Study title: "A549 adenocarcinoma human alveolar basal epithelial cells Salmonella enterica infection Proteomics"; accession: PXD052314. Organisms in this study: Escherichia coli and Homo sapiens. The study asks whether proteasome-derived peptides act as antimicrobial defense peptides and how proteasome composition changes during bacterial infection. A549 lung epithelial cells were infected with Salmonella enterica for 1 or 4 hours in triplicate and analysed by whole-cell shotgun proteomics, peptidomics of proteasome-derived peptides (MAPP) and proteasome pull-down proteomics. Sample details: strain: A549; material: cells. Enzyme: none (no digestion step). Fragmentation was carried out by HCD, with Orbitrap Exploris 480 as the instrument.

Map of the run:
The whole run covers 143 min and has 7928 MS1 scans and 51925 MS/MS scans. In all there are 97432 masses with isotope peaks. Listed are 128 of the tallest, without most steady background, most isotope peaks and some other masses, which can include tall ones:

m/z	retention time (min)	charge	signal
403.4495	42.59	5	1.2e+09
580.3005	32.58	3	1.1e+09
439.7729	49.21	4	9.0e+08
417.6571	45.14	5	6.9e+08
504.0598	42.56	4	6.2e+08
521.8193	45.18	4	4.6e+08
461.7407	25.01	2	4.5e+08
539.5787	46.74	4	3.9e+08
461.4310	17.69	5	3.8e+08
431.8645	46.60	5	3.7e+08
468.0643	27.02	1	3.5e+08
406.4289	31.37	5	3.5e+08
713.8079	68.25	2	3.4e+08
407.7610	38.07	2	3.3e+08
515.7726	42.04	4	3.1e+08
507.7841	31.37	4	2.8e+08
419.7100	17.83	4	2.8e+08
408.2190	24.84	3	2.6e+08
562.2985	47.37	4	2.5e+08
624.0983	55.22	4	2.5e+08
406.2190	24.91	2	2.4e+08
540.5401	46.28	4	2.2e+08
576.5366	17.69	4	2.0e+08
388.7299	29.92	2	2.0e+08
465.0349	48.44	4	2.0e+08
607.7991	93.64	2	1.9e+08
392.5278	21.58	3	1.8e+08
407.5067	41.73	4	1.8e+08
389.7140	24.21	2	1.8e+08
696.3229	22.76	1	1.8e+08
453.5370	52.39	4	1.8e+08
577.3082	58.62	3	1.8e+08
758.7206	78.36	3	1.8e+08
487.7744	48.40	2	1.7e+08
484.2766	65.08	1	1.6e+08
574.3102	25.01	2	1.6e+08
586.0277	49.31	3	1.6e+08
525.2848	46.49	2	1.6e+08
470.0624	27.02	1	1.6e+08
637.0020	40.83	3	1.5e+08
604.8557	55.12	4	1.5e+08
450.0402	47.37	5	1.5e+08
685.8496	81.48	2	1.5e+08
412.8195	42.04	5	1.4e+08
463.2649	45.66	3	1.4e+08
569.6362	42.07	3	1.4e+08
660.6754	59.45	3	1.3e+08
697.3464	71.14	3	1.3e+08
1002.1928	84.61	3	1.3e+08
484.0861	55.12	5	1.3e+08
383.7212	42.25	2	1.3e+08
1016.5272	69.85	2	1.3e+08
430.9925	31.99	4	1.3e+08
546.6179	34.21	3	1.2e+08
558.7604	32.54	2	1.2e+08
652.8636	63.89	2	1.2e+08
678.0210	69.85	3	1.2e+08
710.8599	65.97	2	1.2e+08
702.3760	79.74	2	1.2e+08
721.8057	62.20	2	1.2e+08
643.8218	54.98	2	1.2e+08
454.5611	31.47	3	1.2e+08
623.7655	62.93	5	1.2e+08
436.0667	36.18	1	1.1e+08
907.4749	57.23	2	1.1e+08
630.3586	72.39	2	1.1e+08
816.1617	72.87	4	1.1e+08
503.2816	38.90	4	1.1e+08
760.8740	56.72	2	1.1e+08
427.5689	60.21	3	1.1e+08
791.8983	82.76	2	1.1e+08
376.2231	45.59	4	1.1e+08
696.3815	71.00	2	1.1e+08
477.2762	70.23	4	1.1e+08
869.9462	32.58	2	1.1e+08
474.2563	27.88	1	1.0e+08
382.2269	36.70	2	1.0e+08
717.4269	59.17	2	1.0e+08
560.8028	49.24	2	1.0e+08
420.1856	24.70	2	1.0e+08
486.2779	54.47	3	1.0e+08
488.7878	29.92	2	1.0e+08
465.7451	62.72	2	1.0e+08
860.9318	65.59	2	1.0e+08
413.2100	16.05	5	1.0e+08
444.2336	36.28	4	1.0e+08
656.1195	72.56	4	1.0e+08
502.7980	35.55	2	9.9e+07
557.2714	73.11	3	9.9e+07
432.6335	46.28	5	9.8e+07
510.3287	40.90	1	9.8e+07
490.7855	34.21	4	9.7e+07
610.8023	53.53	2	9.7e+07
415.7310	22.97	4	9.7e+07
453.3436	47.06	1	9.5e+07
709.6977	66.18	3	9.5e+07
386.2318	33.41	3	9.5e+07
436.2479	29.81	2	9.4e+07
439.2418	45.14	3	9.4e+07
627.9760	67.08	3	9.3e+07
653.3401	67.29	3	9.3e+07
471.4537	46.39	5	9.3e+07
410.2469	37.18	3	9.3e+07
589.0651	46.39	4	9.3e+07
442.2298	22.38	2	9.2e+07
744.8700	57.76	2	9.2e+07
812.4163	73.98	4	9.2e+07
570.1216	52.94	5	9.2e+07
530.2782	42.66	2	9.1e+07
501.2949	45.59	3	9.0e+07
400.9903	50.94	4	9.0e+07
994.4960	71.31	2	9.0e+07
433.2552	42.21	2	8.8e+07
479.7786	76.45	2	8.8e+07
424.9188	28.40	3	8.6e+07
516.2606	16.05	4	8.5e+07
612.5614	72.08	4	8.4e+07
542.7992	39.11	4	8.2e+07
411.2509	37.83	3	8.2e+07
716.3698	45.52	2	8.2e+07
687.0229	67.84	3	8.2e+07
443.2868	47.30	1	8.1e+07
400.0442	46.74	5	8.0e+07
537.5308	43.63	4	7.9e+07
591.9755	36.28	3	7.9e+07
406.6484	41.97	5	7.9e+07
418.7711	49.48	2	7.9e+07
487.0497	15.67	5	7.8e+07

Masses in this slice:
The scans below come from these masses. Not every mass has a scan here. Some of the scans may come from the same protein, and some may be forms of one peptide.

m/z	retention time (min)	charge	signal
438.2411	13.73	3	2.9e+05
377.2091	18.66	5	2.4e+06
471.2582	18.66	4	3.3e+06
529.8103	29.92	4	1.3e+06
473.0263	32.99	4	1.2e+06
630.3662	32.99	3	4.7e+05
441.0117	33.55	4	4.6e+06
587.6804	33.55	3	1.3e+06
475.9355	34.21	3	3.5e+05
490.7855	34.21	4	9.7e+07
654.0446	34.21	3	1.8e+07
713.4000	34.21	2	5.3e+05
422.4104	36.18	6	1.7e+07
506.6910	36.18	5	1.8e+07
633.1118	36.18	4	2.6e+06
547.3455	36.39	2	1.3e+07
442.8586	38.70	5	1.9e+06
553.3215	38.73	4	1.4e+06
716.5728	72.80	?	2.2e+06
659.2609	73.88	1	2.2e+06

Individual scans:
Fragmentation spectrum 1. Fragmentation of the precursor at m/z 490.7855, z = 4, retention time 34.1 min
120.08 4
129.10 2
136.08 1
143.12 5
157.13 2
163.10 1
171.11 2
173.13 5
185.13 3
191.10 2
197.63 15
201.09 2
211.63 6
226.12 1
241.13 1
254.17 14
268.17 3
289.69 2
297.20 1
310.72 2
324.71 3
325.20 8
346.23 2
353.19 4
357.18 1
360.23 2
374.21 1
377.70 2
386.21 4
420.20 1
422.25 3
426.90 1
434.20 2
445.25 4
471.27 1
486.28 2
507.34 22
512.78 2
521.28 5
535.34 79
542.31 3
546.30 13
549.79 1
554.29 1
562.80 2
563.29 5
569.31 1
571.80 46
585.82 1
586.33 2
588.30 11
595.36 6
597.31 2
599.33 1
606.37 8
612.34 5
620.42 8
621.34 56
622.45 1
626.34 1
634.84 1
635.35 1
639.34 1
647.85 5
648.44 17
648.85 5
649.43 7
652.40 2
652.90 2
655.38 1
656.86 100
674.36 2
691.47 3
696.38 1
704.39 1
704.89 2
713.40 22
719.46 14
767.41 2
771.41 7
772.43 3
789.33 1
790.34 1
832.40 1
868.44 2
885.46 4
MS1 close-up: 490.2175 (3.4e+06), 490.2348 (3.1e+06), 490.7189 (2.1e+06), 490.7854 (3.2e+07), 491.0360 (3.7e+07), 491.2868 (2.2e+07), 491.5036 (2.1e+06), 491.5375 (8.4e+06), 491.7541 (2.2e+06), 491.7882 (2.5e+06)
Top hit: PRAPIIAVTRNPQTARQA [secure]
Source protein: Pyruvate kinase PKM (PKM, P14618)
Marked peaks: 374.21 y3 +RQA; 445.25 y4 +A; 546.30 y5 +T; 674.36 y6 +Q; 771.41 y7 +P; 386.21 y7(2+); 885.46 y8 +N; 521.28 y9(2+) +R; 571.80 y10(2+) +T; 621.34 y11(2+) +V; 656.86 y12(2+) +A; 713.40 y13(2+) +I; 325.20 b3 +PRA; 163.10 b3(2+); 422.25 b4 +P; 211.63 b4(2+); 535.34 b5 +I; 268.17 b5(2+); 324.71 b6(2+) +I; 719.46 b7 +A; 360.23 b7(2+); 595.36 b11(2+); 201.09 y2-NH3; 357.18 y3-NH3; 377.70 y7-NH3(2+); 868.44 y8-NH3; 562.80 y10-H2O(2+); 563.29 y10-NH3(2+); 612.34 y11-H2O(2+); 647.85 y12-H2O(2+); 704.39 y13-H2O(2+); 704.89 y13-NH3(2+); 297.20 a3; 507.34 a5; 486.28 p-H2O(4+); 143.12 int AV-CO; 157.13 int IA-CO; 171.11 int AV; 185.13 int IA; 226.12 int PQ; 471.27 int VTRN

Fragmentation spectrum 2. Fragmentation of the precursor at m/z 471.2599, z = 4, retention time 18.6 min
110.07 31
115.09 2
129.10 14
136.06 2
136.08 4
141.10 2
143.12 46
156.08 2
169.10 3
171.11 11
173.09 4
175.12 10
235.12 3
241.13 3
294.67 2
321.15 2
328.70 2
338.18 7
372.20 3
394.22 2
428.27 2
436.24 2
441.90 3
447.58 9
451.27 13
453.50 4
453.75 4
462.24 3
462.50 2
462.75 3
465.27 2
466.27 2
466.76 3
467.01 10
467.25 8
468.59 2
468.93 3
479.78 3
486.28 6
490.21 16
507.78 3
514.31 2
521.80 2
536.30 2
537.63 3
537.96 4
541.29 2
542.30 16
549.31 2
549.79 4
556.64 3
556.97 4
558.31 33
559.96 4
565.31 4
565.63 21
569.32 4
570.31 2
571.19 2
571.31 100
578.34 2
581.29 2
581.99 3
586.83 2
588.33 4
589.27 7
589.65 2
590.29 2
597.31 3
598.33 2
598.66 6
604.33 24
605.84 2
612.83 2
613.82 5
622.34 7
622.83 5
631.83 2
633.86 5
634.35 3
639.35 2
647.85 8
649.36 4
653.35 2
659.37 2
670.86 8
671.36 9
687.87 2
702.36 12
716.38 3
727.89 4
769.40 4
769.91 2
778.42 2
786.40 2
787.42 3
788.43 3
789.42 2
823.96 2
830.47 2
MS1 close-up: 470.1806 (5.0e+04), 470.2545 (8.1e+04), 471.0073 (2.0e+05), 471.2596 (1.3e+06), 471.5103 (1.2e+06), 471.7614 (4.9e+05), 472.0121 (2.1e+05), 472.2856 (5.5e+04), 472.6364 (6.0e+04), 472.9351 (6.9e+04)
Top hit: AVTRNPQTARQAHLYR [secure]
Source protein: Pyruvate kinase PKM (PKM, P14618)
Marked peaks: 175.12 y1 +R; 338.18 y2 +Y; 451.27 y3 +L; 588.33 y4 +H; 294.67 y4(2+); 659.37 y5 +A; 787.42 y6 +Q; 507.78 y8(2+) +AR; 558.31 y9(2+) +T; 622.34 y10(2+) +Q; 670.86 y11(2+) +P; 447.58 y11(3+); 727.89 y12(2+) +N; 537.63 y13(3+) +R; 571.31 y14(3+) +T; 604.33 y15(3+) +V; 453.50 y15(4+); 171.11 b2 +AV; 542.30 b5 +TRN; 647.85 b12(2+); 716.38 b13(2+) +H; 321.15 y2-NH3; 570.31 y4-H2O; 549.31 y9-H2O(2+); 549.79 y9-NH3(2+); 613.82 y10-NH3(2+); 143.12 a2; 514.31 a5; 466.76 p-H2O(4+); 467.01 p-NH3(4+); 173.09 int TA; 372.20 int TRN; 110.07 Imm-H; 136.08 Imm-Y; 453.75 y15(4+) 13C; 467.25 p-NH3(4+) 13C; 537.96 y13(3+) 13C; 671.36 y11(2+) 13C

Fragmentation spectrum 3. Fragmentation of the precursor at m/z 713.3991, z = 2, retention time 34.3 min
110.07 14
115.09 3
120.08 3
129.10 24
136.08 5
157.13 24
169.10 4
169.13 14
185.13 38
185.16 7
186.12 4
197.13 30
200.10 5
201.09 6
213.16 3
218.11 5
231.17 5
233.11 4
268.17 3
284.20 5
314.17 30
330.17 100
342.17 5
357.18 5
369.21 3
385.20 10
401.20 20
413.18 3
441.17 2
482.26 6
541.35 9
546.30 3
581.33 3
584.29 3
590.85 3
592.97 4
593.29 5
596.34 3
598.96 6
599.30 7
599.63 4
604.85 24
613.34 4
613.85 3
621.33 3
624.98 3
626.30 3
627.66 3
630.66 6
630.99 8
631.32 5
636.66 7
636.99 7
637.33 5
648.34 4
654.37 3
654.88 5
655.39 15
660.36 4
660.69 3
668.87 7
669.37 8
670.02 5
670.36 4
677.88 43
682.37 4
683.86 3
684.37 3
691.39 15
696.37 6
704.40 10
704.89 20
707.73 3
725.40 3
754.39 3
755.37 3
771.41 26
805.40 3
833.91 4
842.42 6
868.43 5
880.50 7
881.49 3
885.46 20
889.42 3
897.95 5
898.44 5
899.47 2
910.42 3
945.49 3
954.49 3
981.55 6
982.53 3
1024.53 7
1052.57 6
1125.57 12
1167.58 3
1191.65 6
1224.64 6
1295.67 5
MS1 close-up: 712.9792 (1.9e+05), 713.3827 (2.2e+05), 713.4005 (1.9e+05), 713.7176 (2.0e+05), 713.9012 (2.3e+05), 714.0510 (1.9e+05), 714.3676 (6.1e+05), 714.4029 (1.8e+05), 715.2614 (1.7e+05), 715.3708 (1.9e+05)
Relative to scan 1, this peptide measures about 534.33 Da lighter. Shared peaks include that scan's y5, y7 and y8. Moved by the same mass: that scan's b7 to 185.13 (b2 here).
Top hit: IAVTRNPQTARQA [secure]
Source protein: Pyruvate kinase PKM (PKM, P14618)
Marked peaks: 218.11 y2 +QA; 546.30 y5 +TAR; 771.41 y7 +PQ; 885.46 y8 +N; 185.13 b2 +IA; 284.20 b3 +V; 541.35 b5 +TR; 655.39 b6 +N; 880.50 b8 +PQ; 981.55 b9 +T; 604.85 b11(2+) +AR; 668.87 b12(2+) +Q; 200.10 y2-H2O; 201.09 y2-NH3; 357.18 y3-NH3; 754.39 y7-NH3; 868.43 y8-NH3; 1024.53 y9-NH3; 1125.57 y10-NH3; 1224.64 y11-NH3; 1295.67 y12-NH3; 648.34 y12-NH3(2+); 1191.65 b11-NH3; 660.36 b12-NH3(2+); 157.13 a2; 704.40 p-H2O(2+); 704.89 p-NH3(2+); 682.37 int PQTARQ; 669.37 b12(2+) 13C

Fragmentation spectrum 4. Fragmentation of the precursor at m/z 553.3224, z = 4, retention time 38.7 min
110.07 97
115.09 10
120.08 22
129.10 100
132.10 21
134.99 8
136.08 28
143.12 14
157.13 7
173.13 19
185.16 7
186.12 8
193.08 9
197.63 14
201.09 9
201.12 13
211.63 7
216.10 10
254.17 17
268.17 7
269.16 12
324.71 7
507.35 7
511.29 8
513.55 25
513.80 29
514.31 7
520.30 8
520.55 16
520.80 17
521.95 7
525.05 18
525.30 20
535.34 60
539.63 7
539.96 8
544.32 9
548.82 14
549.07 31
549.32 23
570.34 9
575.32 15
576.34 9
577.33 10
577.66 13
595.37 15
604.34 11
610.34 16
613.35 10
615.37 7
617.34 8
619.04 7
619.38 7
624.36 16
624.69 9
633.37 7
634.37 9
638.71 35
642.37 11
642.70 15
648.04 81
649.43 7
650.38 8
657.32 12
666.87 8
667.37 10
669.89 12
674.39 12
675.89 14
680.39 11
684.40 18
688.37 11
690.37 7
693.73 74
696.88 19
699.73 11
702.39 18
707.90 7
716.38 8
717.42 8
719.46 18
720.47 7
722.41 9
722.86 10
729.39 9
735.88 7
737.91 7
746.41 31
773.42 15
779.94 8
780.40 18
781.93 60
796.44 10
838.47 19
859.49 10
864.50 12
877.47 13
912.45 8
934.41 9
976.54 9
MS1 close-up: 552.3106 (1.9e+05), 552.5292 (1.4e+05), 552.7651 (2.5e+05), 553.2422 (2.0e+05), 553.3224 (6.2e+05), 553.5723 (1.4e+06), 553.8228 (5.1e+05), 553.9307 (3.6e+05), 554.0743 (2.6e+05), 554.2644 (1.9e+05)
Compared with scan 1, this peptide measures about 250.15 Da heavier. Shared peaks include scan 1's b4(2+), b5, b5(2+), b6(2+), b7 and b11(2+). Moved by the same mass, divided by the ion's charge: that scan's y3 to 624.36 (y5 here), y5 to 796.44 (y7 here), y10(2+) to 696.88 (y12(2+) here), y11(2+) to 746.41 (y13(2+) here), y12(2+) to 781.93 (y14(2+) here).
Top hit: PRAPIIAVTRNPQTARQAHL [secure]
Source protein: Pyruvate kinase PKM (PKM, P14618)
Marked peaks: 132.10 y1 +L; 269.16 y2 +H; 624.36 y5 +RQA; 796.44 y7 +TA; 696.88 y12(2+); 746.41 y13(2+) +V; 781.93 y14(2+) +A; 838.47 y15(2+) +I; 211.63 b4(2+); 535.34 b5 +I; 268.17 b5(2+); 324.71 b6(2+) +I; 719.46 b7 +A; 595.37 b11(2+); 648.04 b18(3+); 693.73 b19(3+) +H; 688.37 y12-NH3(2+); 737.91 y13-NH3(2+); 773.42 y14-NH3(2+); 548.82 p-H2O(4+); 549.07 p-NH3(4+); 110.07 Imm-H; 549.32 p-NH3(4+) 13C

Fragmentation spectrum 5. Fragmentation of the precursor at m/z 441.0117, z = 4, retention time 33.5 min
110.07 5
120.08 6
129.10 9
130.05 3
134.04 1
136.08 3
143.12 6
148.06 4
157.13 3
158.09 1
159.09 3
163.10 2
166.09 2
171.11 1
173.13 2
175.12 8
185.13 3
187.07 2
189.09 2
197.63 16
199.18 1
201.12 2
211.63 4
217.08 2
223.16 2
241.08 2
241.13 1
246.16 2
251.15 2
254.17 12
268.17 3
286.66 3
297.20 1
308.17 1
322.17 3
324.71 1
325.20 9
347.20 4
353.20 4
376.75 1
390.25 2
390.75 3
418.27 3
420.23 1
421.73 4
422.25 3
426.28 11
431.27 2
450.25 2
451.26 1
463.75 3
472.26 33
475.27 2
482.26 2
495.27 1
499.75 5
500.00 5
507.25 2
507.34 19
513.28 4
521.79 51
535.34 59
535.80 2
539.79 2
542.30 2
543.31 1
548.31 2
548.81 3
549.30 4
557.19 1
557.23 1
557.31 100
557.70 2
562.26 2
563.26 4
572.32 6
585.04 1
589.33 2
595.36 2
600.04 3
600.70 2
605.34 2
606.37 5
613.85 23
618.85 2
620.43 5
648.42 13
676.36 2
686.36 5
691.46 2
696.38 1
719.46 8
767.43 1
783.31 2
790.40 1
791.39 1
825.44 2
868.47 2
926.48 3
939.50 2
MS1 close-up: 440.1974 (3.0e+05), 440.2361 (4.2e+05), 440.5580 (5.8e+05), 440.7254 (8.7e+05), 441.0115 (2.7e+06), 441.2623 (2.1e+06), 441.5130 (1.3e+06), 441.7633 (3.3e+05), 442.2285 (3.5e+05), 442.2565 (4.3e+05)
Relative to scan 1, the neutral mass is about 199.10 Da lighter. Recurring here: scan 1's b3(2+), b4, b4(2+), b5, b5(2+), b6(2+), b7 and b11(2+). Shifted by that mass: that scan's y3 to 175.12 (y1 here), y4 to 246.16 (y2 here), y5 to 347.20 (y3 here), y6 to 475.27 (y4 here), y7 to 572.32 (y5 here).
Top hit: PRAPIIAVTRNPQTAR [secure]
Source protein: Pyruvate kinase PKM (PKM, P14618)
Marked peaks: 175.12 y1 +R; 246.16 y2 +A; 347.20 y3 +T; 475.27 y4 +Q; 572.32 y5 +P; 286.66 y5(2+); 686.36 y6 +N; 421.73 y7(2+) +R; 472.26 y8(2+) +T; 521.79 y9(2+) +V; 557.31 y10(2+) +A; 613.85 y11(2+) +I; 325.20 b3 +PRA; 163.10 b3(2+); 422.25 b4 +P; 211.63 b4(2+); 535.34 b5 +I; 268.17 b5(2+); 648.42 b6 +I; 324.71 b6(2+); 719.46 b7 +A; 595.36 b11(2+); 158.09 y1-NH3; 825.44 y7-NH3; 926.48 y8-NH3; 463.75 y8-NH3(2+); 513.28 y9-NH3(2+); 548.31 y10-H2O(2+); 605.34 y11-NH3(2+); 308.17 b3-NH3; 297.20 a3; 507.34 a5; 691.46 a7; 143.12 int AV-CO; 157.13 int IA-CO; 171.11 int AV; 173.13 int VT-CO; 185.13 int IA; 201.12 int VT; 548.81 y10-H2O(2+) 13C

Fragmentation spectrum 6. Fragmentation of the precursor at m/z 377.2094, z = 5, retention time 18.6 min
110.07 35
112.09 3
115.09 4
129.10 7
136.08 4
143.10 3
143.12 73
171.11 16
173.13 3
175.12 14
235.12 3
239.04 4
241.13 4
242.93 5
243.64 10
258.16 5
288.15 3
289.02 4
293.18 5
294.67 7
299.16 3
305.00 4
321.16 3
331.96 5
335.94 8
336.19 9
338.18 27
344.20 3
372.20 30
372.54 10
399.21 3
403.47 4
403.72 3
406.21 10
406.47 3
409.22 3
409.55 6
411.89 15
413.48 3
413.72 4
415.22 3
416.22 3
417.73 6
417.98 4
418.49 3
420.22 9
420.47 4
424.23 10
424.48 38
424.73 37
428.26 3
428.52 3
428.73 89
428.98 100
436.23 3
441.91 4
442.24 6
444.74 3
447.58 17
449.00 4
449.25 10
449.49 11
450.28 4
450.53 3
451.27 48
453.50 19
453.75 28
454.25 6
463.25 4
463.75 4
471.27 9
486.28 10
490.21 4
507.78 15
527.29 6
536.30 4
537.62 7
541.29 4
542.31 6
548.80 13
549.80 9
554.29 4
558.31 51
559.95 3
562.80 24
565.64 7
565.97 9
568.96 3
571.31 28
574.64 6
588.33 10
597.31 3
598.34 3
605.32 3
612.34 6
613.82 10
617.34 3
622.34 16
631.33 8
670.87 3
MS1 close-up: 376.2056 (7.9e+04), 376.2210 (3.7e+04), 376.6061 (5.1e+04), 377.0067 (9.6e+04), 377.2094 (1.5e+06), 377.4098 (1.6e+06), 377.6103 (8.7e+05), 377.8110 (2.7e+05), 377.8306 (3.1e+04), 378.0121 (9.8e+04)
The same neutral mass as scan 2, in a different charge state and at about the same time. Recurring here: that scan's y4(2+), y8(2+), y9(2+), y10(2+), y11(2+), y11(3+), y13(3+) and y14(3+).
Top hit: AVTRNPQTARQAHLYR [secure]
Source protein: Pyruvate kinase PKM (PKM, P14618)
Marked peaks: 175.12 y1 +R; 338.18 y2 +Y; 451.27 y3 +L; 588.33 y4 +H; 294.67 y4(2+); 507.78 y8(2+); 558.31 y9(2+) +T; 372.54 y9(3+); 622.34 y10(2+) +Q; 415.22 y10(3+); 670.87 y11(2+) +P; 447.58 y11(3+); 537.62 y13(3+) +RN; 571.31 y14(3+) +T; 171.11 b2 +AV; 428.26 b4 +TR; 542.31 b5 +N; 612.34 b11(2+); 321.16 y2-NH3; 463.75 y7-NH3(2+); 549.80 y9-NH3(2+); 613.82 y10-NH3(2+); 143.12 a2; 372.20 int TRN; 471.27 int VTRN; 110.07 Imm-H; 112.09 Imm-R-NH3; 136.08 Imm-Y

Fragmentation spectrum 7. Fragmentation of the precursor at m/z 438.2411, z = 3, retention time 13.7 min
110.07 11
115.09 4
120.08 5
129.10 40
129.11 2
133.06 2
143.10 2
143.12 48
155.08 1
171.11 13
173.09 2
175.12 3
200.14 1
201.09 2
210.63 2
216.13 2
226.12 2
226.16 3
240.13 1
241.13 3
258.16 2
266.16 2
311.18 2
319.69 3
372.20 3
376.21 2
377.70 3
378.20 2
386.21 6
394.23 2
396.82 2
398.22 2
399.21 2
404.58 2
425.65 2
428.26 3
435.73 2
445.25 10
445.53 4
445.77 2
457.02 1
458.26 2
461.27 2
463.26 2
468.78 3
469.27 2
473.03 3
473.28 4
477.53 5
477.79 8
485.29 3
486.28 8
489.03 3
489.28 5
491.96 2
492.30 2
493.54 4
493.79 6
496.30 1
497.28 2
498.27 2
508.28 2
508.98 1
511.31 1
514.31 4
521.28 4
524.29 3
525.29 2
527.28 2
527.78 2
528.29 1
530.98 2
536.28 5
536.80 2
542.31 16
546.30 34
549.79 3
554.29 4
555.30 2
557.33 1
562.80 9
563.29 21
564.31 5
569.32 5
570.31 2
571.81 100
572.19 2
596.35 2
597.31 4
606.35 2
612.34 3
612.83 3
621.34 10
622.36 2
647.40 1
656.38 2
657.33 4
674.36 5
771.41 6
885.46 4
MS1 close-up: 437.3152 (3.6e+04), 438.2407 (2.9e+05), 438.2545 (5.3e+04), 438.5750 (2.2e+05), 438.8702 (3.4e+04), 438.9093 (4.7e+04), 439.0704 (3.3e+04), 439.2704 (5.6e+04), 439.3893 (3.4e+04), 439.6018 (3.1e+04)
Compared with scan 3, the neutral mass is about 113.08 Da lighter. Recurring here: that scan's y5, y7 and y8. Moved by the same mass, divided by the ion's charge: that scan's b3 to 171.11 (b2 here), b5 to 428.26 (b4 here), b6 to 542.31 (b5 here), b12(2+) to 612.34 (b11(2+) here).
Top hit: AVTRNPQTARQA [secure]
Source protein: Pyruvate kinase PKM (PKM, P14618)
Marked peaks: 445.25 y4; 546.30 y5 +T; 674.36 y6 +Q; 771.41 y7 +P; 386.21 y7(2+); 885.46 y8 +N; 521.28 y9(2+) +R; 571.81 y10(2+) +T; 621.34 y11(2+) +V; 171.11 b2 +AV; 428.26 b4 +TR; 542.31 b5 +N; 612.34 b11(2+); 201.09 y2-NH3; 528.29 y5-H2O; 657.33 y6-NH3; 377.70 y7-NH3(2+); 562.80 y10-H2O(2+); 563.29 y10-NH3(2+); 612.83 y11-NH3(2+); 524.29 b5-H2O; 143.12 a2; 514.31 a5; 155.08 int TA-H2O; 173.09 int TA; 226.12 int PQ; 258.16 int TR; 372.20 int TRN; 129.11 Imm-R

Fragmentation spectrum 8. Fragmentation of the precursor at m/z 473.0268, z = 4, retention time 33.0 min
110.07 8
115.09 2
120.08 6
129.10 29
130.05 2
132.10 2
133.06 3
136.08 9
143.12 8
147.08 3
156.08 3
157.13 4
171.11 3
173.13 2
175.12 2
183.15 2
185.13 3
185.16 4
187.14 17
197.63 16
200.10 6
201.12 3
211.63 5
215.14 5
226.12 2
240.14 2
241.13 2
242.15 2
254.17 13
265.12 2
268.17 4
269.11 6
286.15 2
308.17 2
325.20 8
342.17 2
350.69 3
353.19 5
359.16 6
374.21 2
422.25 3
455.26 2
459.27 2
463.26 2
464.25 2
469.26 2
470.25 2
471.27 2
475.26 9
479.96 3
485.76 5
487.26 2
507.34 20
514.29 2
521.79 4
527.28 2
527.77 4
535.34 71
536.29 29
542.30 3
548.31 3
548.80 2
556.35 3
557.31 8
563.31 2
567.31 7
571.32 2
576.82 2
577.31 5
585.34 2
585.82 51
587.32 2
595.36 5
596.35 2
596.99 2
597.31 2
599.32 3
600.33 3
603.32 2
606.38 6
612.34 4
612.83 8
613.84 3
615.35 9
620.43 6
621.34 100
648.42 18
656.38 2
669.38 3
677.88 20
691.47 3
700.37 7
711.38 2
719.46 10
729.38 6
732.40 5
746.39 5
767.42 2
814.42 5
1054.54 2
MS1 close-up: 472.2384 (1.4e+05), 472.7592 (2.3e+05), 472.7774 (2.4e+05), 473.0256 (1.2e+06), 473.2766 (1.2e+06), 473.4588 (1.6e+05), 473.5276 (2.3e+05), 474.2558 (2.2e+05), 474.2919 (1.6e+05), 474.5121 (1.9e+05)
Compared with scan 1, the neutral mass is about 71.03 Da lighter. The peaks in common include scan 1's b3, b4, b4(2+), b5, b5(2+), b7 and b11(2+). Moved by the same mass, divided by the ion's charge: that scan's y4 to 374.21 (y3 here), y5 to 475.26 (y4 here), y6 to 603.32 (y5 here), y7 to 700.37 (y6 here), y7(2+) to 350.69 (y6(2+) here).
Top hit: PRAPIIAVTRNPQTARQ [secure]
Source protein: Pyruvate kinase PKM (PKM, P14618)
Marked peaks: 147.08 y1 +Q; 374.21 y3 +AR; 475.26 y4 +T; 603.32 y5 +Q; 700.37 y6 +P; 350.69 y6(2+); 814.42 y7 +N; 485.76 y8(2+) +R; 536.29 y9(2+) +T; 585.82 y10(2+) +V; 621.34 y11(2+) +A; 677.88 y12(2+) +I; 325.20 b3 +PRA; 422.25 b4 +P; 211.63 b4(2+); 535.34 b5 +I; 268.17 b5(2+); 648.42 b6 +I; 719.46 b7 +A; 595.36 b11(2+); 130.05 y1-NH3; 286.15 y2-NH3; 1054.54 y9-NH3; 527.28 y9-H2O(2+); 527.77 y9-NH3(2+); 576.82 y10-H2O(2+); 577.31 y10-NH3(2+); 612.34 y11-H2O(2+); 612.83 y11-NH3(2+); 308.17 b3-NH3; 507.34 a5; 620.43 a6; 143.12 int AV-CO; 157.13 int IA-CO; 171.11 int AV; 173.13 int VT-CO; 185.13 int IA; 201.12 int VT; 226.12 int PQ; 471.27 int VTRN

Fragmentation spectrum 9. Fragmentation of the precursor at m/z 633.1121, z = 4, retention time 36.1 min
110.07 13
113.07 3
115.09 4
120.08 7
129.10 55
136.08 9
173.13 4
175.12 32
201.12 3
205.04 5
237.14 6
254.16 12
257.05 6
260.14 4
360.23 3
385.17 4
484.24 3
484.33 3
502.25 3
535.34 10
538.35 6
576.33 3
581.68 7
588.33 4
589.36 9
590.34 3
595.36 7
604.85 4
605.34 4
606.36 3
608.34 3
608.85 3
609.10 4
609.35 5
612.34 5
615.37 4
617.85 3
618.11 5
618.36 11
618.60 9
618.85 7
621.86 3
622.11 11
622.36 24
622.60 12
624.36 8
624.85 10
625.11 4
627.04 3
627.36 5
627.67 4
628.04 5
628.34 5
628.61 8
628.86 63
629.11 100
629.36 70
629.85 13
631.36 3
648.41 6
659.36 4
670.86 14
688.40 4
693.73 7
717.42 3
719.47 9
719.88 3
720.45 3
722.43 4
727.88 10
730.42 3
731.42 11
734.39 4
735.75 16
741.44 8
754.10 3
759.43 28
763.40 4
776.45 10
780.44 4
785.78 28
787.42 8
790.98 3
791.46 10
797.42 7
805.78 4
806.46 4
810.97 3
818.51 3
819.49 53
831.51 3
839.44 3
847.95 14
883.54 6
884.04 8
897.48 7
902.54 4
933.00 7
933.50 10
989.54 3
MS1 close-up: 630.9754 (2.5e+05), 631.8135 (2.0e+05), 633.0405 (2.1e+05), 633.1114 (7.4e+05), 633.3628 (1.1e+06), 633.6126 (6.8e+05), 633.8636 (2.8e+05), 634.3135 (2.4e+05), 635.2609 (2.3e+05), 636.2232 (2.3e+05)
Against scan 4, this peptide measures about 319.16 Da heavier. Shared peaks include scan 4's b5, b11(2+) and b19(3+). Moved by the same mass: scan 4's y2 to 588.33 (y4 here).
Top hit: PRAPIIAVTRNPQTARQAHLYR [secure]
Source protein: Pyruvate kinase PKM (PKM, P14618)
Marked peaks: 175.12 y1 +R; 588.33 y4 +HLY; 659.36 y5 +A; 787.42 y6 +Q; 670.86 y11(2+); 727.88 y12(2+) +N; 735.75 y19(3+); 759.43 y20(3+) +A; 608.85 y21(4+) +R; 254.16 b2 +PR; 535.34 b5 +API; 648.41 b6 +I; 360.23 b7(2+) +A; 538.35 b10(2+) +VTR; 595.36 b11(2+) +N; 581.68 b16(3+); 624.36 b17(3+) +Q; 693.73 b19(3+) +AH; 731.42 b20(3+) +L; 785.78 b21(3+) +Y; 797.42 y13-NH3(2+); 847.95 y14-NH3(2+); 897.48 y15-NH3(2+); 933.00 y16-NH3(2+); 989.54 y17-NH3(2+); 237.14 b2-NH3; 902.54 b9-NH3; 628.61 p-H2O(4+); 628.86 p-NH3(4+); 110.07 Imm-H; 136.08 Imm-Y; 609.10 y21(4+) 13C; 609.35 y21(4+) 13C2; 629.11 p-NH3(4+) 13C; 629.36 p-NH3(4+) 13C2; 933.50 y16-NH3(2+) 13C

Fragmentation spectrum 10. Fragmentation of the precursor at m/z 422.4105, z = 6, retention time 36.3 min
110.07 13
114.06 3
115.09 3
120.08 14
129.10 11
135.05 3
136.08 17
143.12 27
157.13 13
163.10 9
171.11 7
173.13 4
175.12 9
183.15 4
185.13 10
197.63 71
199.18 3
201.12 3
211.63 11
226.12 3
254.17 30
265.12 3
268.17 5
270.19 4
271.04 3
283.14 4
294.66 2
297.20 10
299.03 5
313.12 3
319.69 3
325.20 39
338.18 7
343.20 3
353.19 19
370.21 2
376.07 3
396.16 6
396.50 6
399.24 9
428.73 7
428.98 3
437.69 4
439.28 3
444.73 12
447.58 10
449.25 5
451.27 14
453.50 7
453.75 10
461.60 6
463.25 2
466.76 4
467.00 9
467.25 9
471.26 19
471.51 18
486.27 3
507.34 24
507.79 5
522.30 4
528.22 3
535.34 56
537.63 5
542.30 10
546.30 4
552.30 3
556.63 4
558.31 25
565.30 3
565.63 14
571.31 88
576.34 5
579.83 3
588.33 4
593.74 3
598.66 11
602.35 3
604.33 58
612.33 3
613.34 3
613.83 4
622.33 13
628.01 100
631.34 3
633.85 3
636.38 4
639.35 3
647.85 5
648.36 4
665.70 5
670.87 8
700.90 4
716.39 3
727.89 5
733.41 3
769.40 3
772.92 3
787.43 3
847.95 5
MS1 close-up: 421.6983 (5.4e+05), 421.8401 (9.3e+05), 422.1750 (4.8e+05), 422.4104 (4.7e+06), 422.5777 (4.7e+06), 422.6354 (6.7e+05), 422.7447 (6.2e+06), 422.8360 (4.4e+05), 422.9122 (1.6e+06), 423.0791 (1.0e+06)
Same neutral mass as scan 9, in a different charge state and at about the same time. Shared peaks include scan 9's b5, y1, y11(2+) and y12(2+).
Top hit: PRAPIIAVTRNPQTARQAHLYR [secure]
Source protein: Pyruvate kinase PKM (PKM, P14618)
Marked peaks: 175.12 y1 +R; 338.18 y2 +Y; 451.27 y3 +L; 294.66 y4(2+) +H; 507.79 y8(2+); 558.31 y9(2+) +T; 622.33 y10(2+) +Q; 670.87 y11(2+) +P; 447.58 y11(3+); 727.89 y12(2+) +N; 537.63 y13(3+) +R; 571.31 y14(3+) +T; 604.33 y15(3+) +V; 628.01 y16(3+) +A; 665.70 y17(3+) +I; 325.20 b3 +PRA; 163.10 b3(2+); 211.63 b4(2+) +P; 535.34 b5 +I; 268.17 b5(2+); 613.83 y10-NH3(2+); 847.95 y14-NH3(2+); 297.20 a3; 507.34 a5; 143.12 int AV-CO; 157.13 int IA-CO; 171.11 int AV; 173.13 int VT-CO; 185.13 int IA; 201.12 int VT; 226.12 int PQ; 110.07 Imm-H; 136.08 Imm-Y

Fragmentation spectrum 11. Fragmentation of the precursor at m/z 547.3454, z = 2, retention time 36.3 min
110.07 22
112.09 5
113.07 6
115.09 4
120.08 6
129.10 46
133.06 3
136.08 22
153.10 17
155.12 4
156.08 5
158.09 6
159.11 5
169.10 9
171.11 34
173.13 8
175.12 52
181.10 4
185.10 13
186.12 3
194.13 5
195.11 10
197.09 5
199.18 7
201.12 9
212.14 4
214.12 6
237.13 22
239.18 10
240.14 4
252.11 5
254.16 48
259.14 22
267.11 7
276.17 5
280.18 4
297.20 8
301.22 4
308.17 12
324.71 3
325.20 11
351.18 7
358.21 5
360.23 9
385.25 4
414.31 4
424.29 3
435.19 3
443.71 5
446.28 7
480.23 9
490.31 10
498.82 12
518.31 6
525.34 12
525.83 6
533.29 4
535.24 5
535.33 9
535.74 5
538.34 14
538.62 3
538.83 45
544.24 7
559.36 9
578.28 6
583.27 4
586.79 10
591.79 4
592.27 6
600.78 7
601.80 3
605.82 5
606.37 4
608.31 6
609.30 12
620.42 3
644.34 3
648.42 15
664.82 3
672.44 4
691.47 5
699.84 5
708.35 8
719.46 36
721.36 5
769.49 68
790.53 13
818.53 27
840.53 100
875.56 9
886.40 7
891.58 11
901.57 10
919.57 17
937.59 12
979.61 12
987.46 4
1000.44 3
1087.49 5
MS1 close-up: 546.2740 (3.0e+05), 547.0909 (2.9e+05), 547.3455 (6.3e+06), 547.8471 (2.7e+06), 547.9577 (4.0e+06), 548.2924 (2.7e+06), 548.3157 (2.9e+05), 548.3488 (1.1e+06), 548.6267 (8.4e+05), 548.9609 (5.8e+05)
Compared with scan 5, the neutral mass is about 667.34 Da lighter. The peaks in common include that scan's b3, b5, b6, b6(2+), b7 and y1. Moved by the same mass, divided by the ion's charge: scan 5's y11(2+) to 280.18 (y5(2+) here).
Top hit: PRAPIIAVTR [secure]
Source protein: Pyruvate kinase PKM (PKM, P14618)
Marked peaks: 175.12 y1 +R; 276.17 y2 +T; 446.28 y4 +AV; 559.36 y5 +I; 280.18 y5(2+); 672.44 y6 +I; 769.49 y7 +P; 385.25 y7(2+); 840.53 y8 +A; 498.82 y9(2+) +R; 254.16 b2 +PR; 325.20 b3 +A; 535.33 b5 +PI; 648.42 b6 +I; 324.71 b6(2+); 719.46 b7 +A; 360.23 b7(2+); 818.53 b8 +V; 919.57 b9 +T; 158.09 y1-NH3; 259.14 y2-NH3; 358.21 y3-NH3; 979.61 y9-NH3; 490.31 y9-NH3(2+); 237.13 b2-NH3; 308.17 b3-NH3; 518.31 b5-NH3; 901.57 b9-H2O; 297.20 a3; 620.42 a6; 790.53 a8; 891.58 a9; 538.34 p-H2O(2+); 538.83 p-NH3(2+); 169.10 int AP; 171.11 int AV; 173.13 int VT-CO; 201.12 int VT; 112.09 Imm-R-NH3

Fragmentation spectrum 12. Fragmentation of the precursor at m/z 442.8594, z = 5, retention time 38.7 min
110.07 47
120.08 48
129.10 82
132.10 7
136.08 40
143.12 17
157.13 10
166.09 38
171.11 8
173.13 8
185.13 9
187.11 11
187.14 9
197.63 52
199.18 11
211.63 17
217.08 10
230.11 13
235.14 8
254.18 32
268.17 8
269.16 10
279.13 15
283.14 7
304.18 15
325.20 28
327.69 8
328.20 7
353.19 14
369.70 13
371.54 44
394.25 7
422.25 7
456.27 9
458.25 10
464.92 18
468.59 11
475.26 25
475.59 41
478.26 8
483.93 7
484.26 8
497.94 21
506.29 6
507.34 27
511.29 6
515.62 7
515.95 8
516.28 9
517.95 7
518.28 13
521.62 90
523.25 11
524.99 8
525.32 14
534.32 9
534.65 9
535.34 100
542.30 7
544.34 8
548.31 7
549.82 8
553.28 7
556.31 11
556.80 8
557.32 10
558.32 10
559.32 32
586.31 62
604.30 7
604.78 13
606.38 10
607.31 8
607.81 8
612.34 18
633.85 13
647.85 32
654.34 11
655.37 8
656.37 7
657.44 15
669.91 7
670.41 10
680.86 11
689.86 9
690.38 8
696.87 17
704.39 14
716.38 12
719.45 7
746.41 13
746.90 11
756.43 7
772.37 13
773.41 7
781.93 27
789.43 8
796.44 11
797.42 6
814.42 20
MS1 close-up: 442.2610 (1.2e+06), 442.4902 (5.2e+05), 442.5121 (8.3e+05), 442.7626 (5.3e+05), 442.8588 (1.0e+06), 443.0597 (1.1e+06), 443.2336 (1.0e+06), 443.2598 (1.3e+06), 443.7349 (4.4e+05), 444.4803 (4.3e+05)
The same neutral mass as scan 4, at another charge and at about the same time. Recurring here: scan 4's b5(2+), b7, y1, y2, y7, y12(2+), y13(2+) and y14(2+).
Top hit: PRAPIIAVTRNPQTARQAHL [secure]
Source protein: Pyruvate kinase PKM (PKM, P14618)
Marked peaks: 132.10 y1 +L; 269.16 y2 +H; 796.44 y7; 696.87 y12(2+); 464.92 y12(3+); 746.41 y13(2+) +V; 497.94 y13(3+); 781.93 y14(2+) +A; 521.62 y14(3+); 559.32 y15(3+) +I; 325.20 b3 +PRA; 422.25 b4 +P; 211.63 b4(2+); 535.34 b5 +I; 268.17 b5(2+); 719.45 b7 +IA; 507.34 a5; 110.07 Imm-H

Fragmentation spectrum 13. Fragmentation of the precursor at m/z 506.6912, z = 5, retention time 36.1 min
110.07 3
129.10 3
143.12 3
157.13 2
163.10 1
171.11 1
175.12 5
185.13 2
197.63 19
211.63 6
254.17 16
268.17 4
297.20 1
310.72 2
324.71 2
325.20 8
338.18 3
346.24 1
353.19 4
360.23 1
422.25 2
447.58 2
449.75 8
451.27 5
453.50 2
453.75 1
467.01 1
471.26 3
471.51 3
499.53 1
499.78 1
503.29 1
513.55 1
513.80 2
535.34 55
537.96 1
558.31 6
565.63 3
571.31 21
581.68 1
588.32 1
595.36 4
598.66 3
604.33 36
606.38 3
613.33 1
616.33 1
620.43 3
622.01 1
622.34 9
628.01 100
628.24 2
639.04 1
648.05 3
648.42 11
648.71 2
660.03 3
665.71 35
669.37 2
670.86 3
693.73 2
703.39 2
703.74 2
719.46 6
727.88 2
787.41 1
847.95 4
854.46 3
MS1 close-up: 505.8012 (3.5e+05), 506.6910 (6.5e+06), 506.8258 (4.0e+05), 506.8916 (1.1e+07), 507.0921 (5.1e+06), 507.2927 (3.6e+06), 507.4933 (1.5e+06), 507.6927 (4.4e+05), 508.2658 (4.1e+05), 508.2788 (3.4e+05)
Same neutral mass as scan 10, at another charge and at about the same time. Shared peaks include that scan's y10(2+), y11(2+), y11(3+), y12(2+), y14(3+), y15(3+), y16(3+) and y17(3+).
Top hit: PRAPIIAVTRNPQTARQAHLYR [secure]
Source protein: Pyruvate kinase PKM (PKM, P14618)
Marked peaks: 175.12 y1 +R; 338.18 y2 +Y; 451.27 y3 +L; 588.32 y4 +H; 787.41 y6 +QA; 558.31 y9(2+) +TAR; 622.34 y10(2+) +Q; 670.86 y11(2+) +P; 447.58 y11(3+); 727.88 y12(2+) +N; 571.31 y14(3+) +TR; 604.33 y15(3+) +V; 628.01 y16(3+) +A; 665.71 y17(3+) +I; 703.39 y18(3+) +I; 325.20 b3 +PRA; 163.10 b3(2+); 422.25 b4 +P; 211.63 b4(2+); 535.34 b5 +I; 268.17 b5(2+); 648.42 b6 +I; 324.71 b6(2+); 719.46 b7 +A; 360.23 b7(2+); 595.36 b11(2+); 581.68 b16(3+); 648.05 b18(3+) +QA; 693.73 b19(3+) +H; 613.33 y10-H2O(2+); 847.95 y14-NH3(2+); 297.20 a3; 620.43 a6; 143.12 int AV-CO; 157.13 int IA-CO; 171.11 int AV; 185.13 int IA; 110.07 Imm-H

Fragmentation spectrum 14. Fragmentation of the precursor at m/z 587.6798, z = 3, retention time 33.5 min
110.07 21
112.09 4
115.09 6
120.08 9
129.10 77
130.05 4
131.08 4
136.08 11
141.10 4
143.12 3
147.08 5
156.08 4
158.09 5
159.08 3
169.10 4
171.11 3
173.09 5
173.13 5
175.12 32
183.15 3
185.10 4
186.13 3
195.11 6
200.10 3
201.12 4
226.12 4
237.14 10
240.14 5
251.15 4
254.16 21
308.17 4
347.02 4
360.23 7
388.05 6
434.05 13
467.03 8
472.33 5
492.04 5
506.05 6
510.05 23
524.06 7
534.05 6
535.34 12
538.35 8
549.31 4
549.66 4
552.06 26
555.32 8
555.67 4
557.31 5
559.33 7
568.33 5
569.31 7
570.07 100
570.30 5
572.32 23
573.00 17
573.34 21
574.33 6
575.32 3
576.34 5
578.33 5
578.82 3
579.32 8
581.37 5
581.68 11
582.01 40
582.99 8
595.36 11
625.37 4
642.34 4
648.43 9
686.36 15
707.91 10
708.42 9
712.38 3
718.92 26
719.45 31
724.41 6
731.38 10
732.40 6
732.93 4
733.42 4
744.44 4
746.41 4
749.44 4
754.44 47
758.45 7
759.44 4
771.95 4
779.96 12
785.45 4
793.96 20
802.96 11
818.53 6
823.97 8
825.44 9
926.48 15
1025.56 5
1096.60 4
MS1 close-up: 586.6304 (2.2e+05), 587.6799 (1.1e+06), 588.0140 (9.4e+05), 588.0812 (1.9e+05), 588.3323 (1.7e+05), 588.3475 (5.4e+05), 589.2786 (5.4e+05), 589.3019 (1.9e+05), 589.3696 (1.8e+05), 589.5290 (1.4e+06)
The same neutral mass as scan 5, in a different charge state and at about the same time. The peaks in common include scan 5's b5, b6, b7, b11(2+), y1, y5, y6 and y10(2+).
Top hit: PRAPIIAVTRNPQTAR [secure]
Source protein: Pyruvate kinase PKM (PKM, P14618)
Marked peaks: 175.12 y1 +R; 572.32 y5; 686.36 y6 +N; 557.31 y10(2+); 718.92 y13(2+) +PII; 754.44 y14(2+) +A; 254.16 b2 +PR; 535.34 b5 +API; 648.43 b6 +I; 719.45 b7 +A; 360.23 b7(2+); 818.53 b8 +V; 538.35 b10(2+) +TR; 595.36 b11(2+) +N; 707.91 b13(2+) +PQ; 758.45 b14(2+) +T; 793.96 b15(2+) +A; 158.09 y1-NH3; 825.44 y7-NH3; 926.48 y8-NH3; 1025.56 y9-NH3; 1096.60 y10-NH3; 823.97 y15-NH3(2+); 237.14 b2-NH3; 308.17 b3-NH3; 749.44 b14-H2O(2+); 785.45 b15-NH3(2+); 581.68 p-H2O(3+); 582.01 p-NH3(3+); 112.09 Imm-R-NH3

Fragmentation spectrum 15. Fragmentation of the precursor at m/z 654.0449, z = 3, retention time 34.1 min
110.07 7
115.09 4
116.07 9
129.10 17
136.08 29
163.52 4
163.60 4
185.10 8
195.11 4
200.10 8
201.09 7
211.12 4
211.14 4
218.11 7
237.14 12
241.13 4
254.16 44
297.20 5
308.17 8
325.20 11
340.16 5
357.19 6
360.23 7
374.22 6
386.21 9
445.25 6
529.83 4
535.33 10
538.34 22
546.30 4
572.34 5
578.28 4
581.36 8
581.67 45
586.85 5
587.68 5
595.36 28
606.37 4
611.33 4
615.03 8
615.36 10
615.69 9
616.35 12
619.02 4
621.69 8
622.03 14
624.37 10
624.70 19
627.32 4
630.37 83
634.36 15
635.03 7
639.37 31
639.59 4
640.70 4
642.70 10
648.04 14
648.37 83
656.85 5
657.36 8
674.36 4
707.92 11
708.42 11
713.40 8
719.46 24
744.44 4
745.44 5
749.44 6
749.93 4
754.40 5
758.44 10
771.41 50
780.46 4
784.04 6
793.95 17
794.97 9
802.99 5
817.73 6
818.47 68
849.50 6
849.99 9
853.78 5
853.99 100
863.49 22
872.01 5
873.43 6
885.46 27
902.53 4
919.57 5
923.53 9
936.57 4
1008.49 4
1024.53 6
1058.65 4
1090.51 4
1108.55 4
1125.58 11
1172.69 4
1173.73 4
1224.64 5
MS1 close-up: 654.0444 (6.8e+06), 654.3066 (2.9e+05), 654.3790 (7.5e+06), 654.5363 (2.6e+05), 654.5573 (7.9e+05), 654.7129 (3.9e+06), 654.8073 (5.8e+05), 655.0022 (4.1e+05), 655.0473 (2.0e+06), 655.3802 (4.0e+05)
The same neutral mass as scan 1, in a different charge state and at about the same time. The peaks in common include scan 1's y4, y5, y6, y7, y7(2+), y8, y12(2+) and y13(2+).
Top hit: PRAPIIAVTRNPQTARQA [secure]
Source protein: Pyruvate kinase PKM (PKM, P14618)
Marked peaks: 218.11 y2 +QA; 374.22 y3 +R; 445.25 y4 +A; 546.30 y5 +T; 674.36 y6 +Q; 771.41 y7 +P; 386.21 y7(2+); 885.46 y8 +N; 656.85 y12(2+); 713.40 y13(2+) +I; 818.47 y15(2+) +PI; 853.99 y16(2+) +A; 621.69 y17(3+) +R; 254.16 b2 +PR; 325.20 b3 +A; 535.33 b5 +PI; 719.46 b7 +IA; 360.23 b7(2+); 919.57 b9 +VT; 538.34 b10(2+) +R; 595.36 b11(2+) +N; 707.92 b13(2+) +PQ; 758.44 b14(2+) +T; 793.95 b15(2+) +A; 872.01 b16(2+) +R; 200.10 y2-H2O; 201.09 y2-NH3; 357.19 y3-NH3; 754.40 y7-NH3; 1024.53 y9-NH3; 1125.58 y10-NH3; 1224.64 y11-NH3; 923.53 y17-NH3(2+); 237.14 b2-NH3; 308.17 b3-NH3; 1058.65 b10-NH3; 529.83 b10-NH3(2+); 1172.69 b11-NH3; 586.85 b11-NH3(2+); 749.44 b14-H2O(2+); 749.93 b14-NH3(2+); 863.49 b16-NH3(2+); 297.20 a3; 648.04 p-H2O(3+); 648.37 p-NH3(3+); 211.14 int PI; 340.16 int NPQ; 622.03 y17(3+) 13C; 657.36 y12(2+) 13C; 708.42 b13(2+) 13C

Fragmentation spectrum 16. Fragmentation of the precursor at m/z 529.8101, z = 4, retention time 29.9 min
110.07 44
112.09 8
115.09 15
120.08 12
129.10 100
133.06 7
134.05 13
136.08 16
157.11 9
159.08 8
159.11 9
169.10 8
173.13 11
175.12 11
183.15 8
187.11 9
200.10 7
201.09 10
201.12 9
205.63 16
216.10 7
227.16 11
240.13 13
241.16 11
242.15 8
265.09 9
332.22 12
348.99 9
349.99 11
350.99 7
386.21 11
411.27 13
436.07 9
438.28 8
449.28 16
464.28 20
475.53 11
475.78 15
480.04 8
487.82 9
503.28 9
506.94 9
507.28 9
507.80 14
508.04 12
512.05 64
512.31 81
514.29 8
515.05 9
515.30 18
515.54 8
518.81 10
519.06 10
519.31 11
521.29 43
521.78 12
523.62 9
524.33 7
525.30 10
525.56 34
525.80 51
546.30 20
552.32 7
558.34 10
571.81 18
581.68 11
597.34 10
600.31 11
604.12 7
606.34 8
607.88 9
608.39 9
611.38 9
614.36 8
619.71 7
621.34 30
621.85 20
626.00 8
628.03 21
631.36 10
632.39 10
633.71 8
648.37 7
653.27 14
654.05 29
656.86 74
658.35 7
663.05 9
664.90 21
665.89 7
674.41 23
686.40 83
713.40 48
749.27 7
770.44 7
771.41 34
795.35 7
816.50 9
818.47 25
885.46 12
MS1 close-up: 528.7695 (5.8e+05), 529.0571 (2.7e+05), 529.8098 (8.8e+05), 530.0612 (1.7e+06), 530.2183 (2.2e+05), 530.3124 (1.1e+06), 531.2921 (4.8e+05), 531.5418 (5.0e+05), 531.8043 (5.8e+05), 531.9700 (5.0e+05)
Against scan 1, the neutral mass is about 156.10 Da heavier. Shared peaks include scan 1's y7, y7(2+), y8, y9(2+), y10(2+), y11(2+), y12(2+) and y13(2+). Moved by the same mass, divided by the ion's charge: scan 1's b3(2+) to 241.16 (b4(2+) here), b7(2+) to 438.28 (b8(2+) here).
Top hit: RPRAPIIAVTRNPQTARQA [secure]
Source protein: Pyruvate kinase PKM (PKM, P14618)
Marked peaks: 546.30 y5; 771.41 y7 +PQ; 386.21 y7(2+); 885.46 y8 +N; 521.29 y9(2+) +R; 571.81 y10(2+) +T; 621.34 y11(2+) +V; 656.86 y12(2+) +A; 713.40 y13(2+) +I; 818.47 y15(2+) +PI; 654.05 y18(3+) +PRA; 205.63 b3(2+) +RPR; 241.16 b4(2+) +A; 438.28 b8(2+); 487.82 b9(2+) +V; 411.27 b11(3+) +TR; 449.28 b12(3+) +N; 581.68 b16(3+); 633.71 b17(3+) +R; 200.10 y2-H2O; 201.09 y2-NH3; 464.28 b4-NH3; 674.41 b6-NH3; 607.88 b11-NH3(2+); 664.90 b12-NH3(2+); 525.30 p-H2O(4+); 525.56 p-NH3(4+); 112.09 Imm-R-NH3; 525.80 p-NH3(4+) 13C; 608.39 b11-NH3(2+) 13C

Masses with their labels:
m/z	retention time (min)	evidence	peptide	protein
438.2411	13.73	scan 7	AVTRNPQTARQA	PKM
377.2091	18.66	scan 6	AVTRNPQTARQAHLYR	PKM
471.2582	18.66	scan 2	AVTRNPQTARQAHLYR	PKM
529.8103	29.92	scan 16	RPRAPIIAVTRNPQTARQA	PKM
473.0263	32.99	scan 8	PRAPIIAVTRNPQTARQ	PKM
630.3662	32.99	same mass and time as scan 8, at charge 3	PRAPIIAVTRNPQTARQ	PKM
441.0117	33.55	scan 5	PRAPIIAVTRNPQTAR	PKM
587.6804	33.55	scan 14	PRAPIIAVTRNPQTAR	PKM
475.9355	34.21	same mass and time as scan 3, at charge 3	IAVTRNPQTARQA	PKM
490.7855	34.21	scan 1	PRAPIIAVTRNPQTARQA	PKM
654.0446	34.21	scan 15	PRAPIIAVTRNPQTARQA	PKM
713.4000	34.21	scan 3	IAVTRNPQTARQA	PKM
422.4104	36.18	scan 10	PRAPIIAVTRNPQTARQAHLYR	PKM
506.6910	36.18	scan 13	PRAPIIAVTRNPQTARQAHLYR	PKM
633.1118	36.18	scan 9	PRAPIIAVTRNPQTARQAHLYR	PKM
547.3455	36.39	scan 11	PRAPIIAVTR	PKM
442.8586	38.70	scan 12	PRAPIIAVTRNPQTARQAHL	PKM
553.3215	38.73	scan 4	PRAPIIAVTRNPQTARQAHL	PKM
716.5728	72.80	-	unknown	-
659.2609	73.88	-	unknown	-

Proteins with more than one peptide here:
- Scans 1, 2, 3, 4, 5, 6, 7, 8, 9, 10, 11, 12, 13, 14, 15 and 16: 10 peptides of Pyruvate kinase PKM (PKM, P14618). These scans cover residues 445-467 of its 531 residues.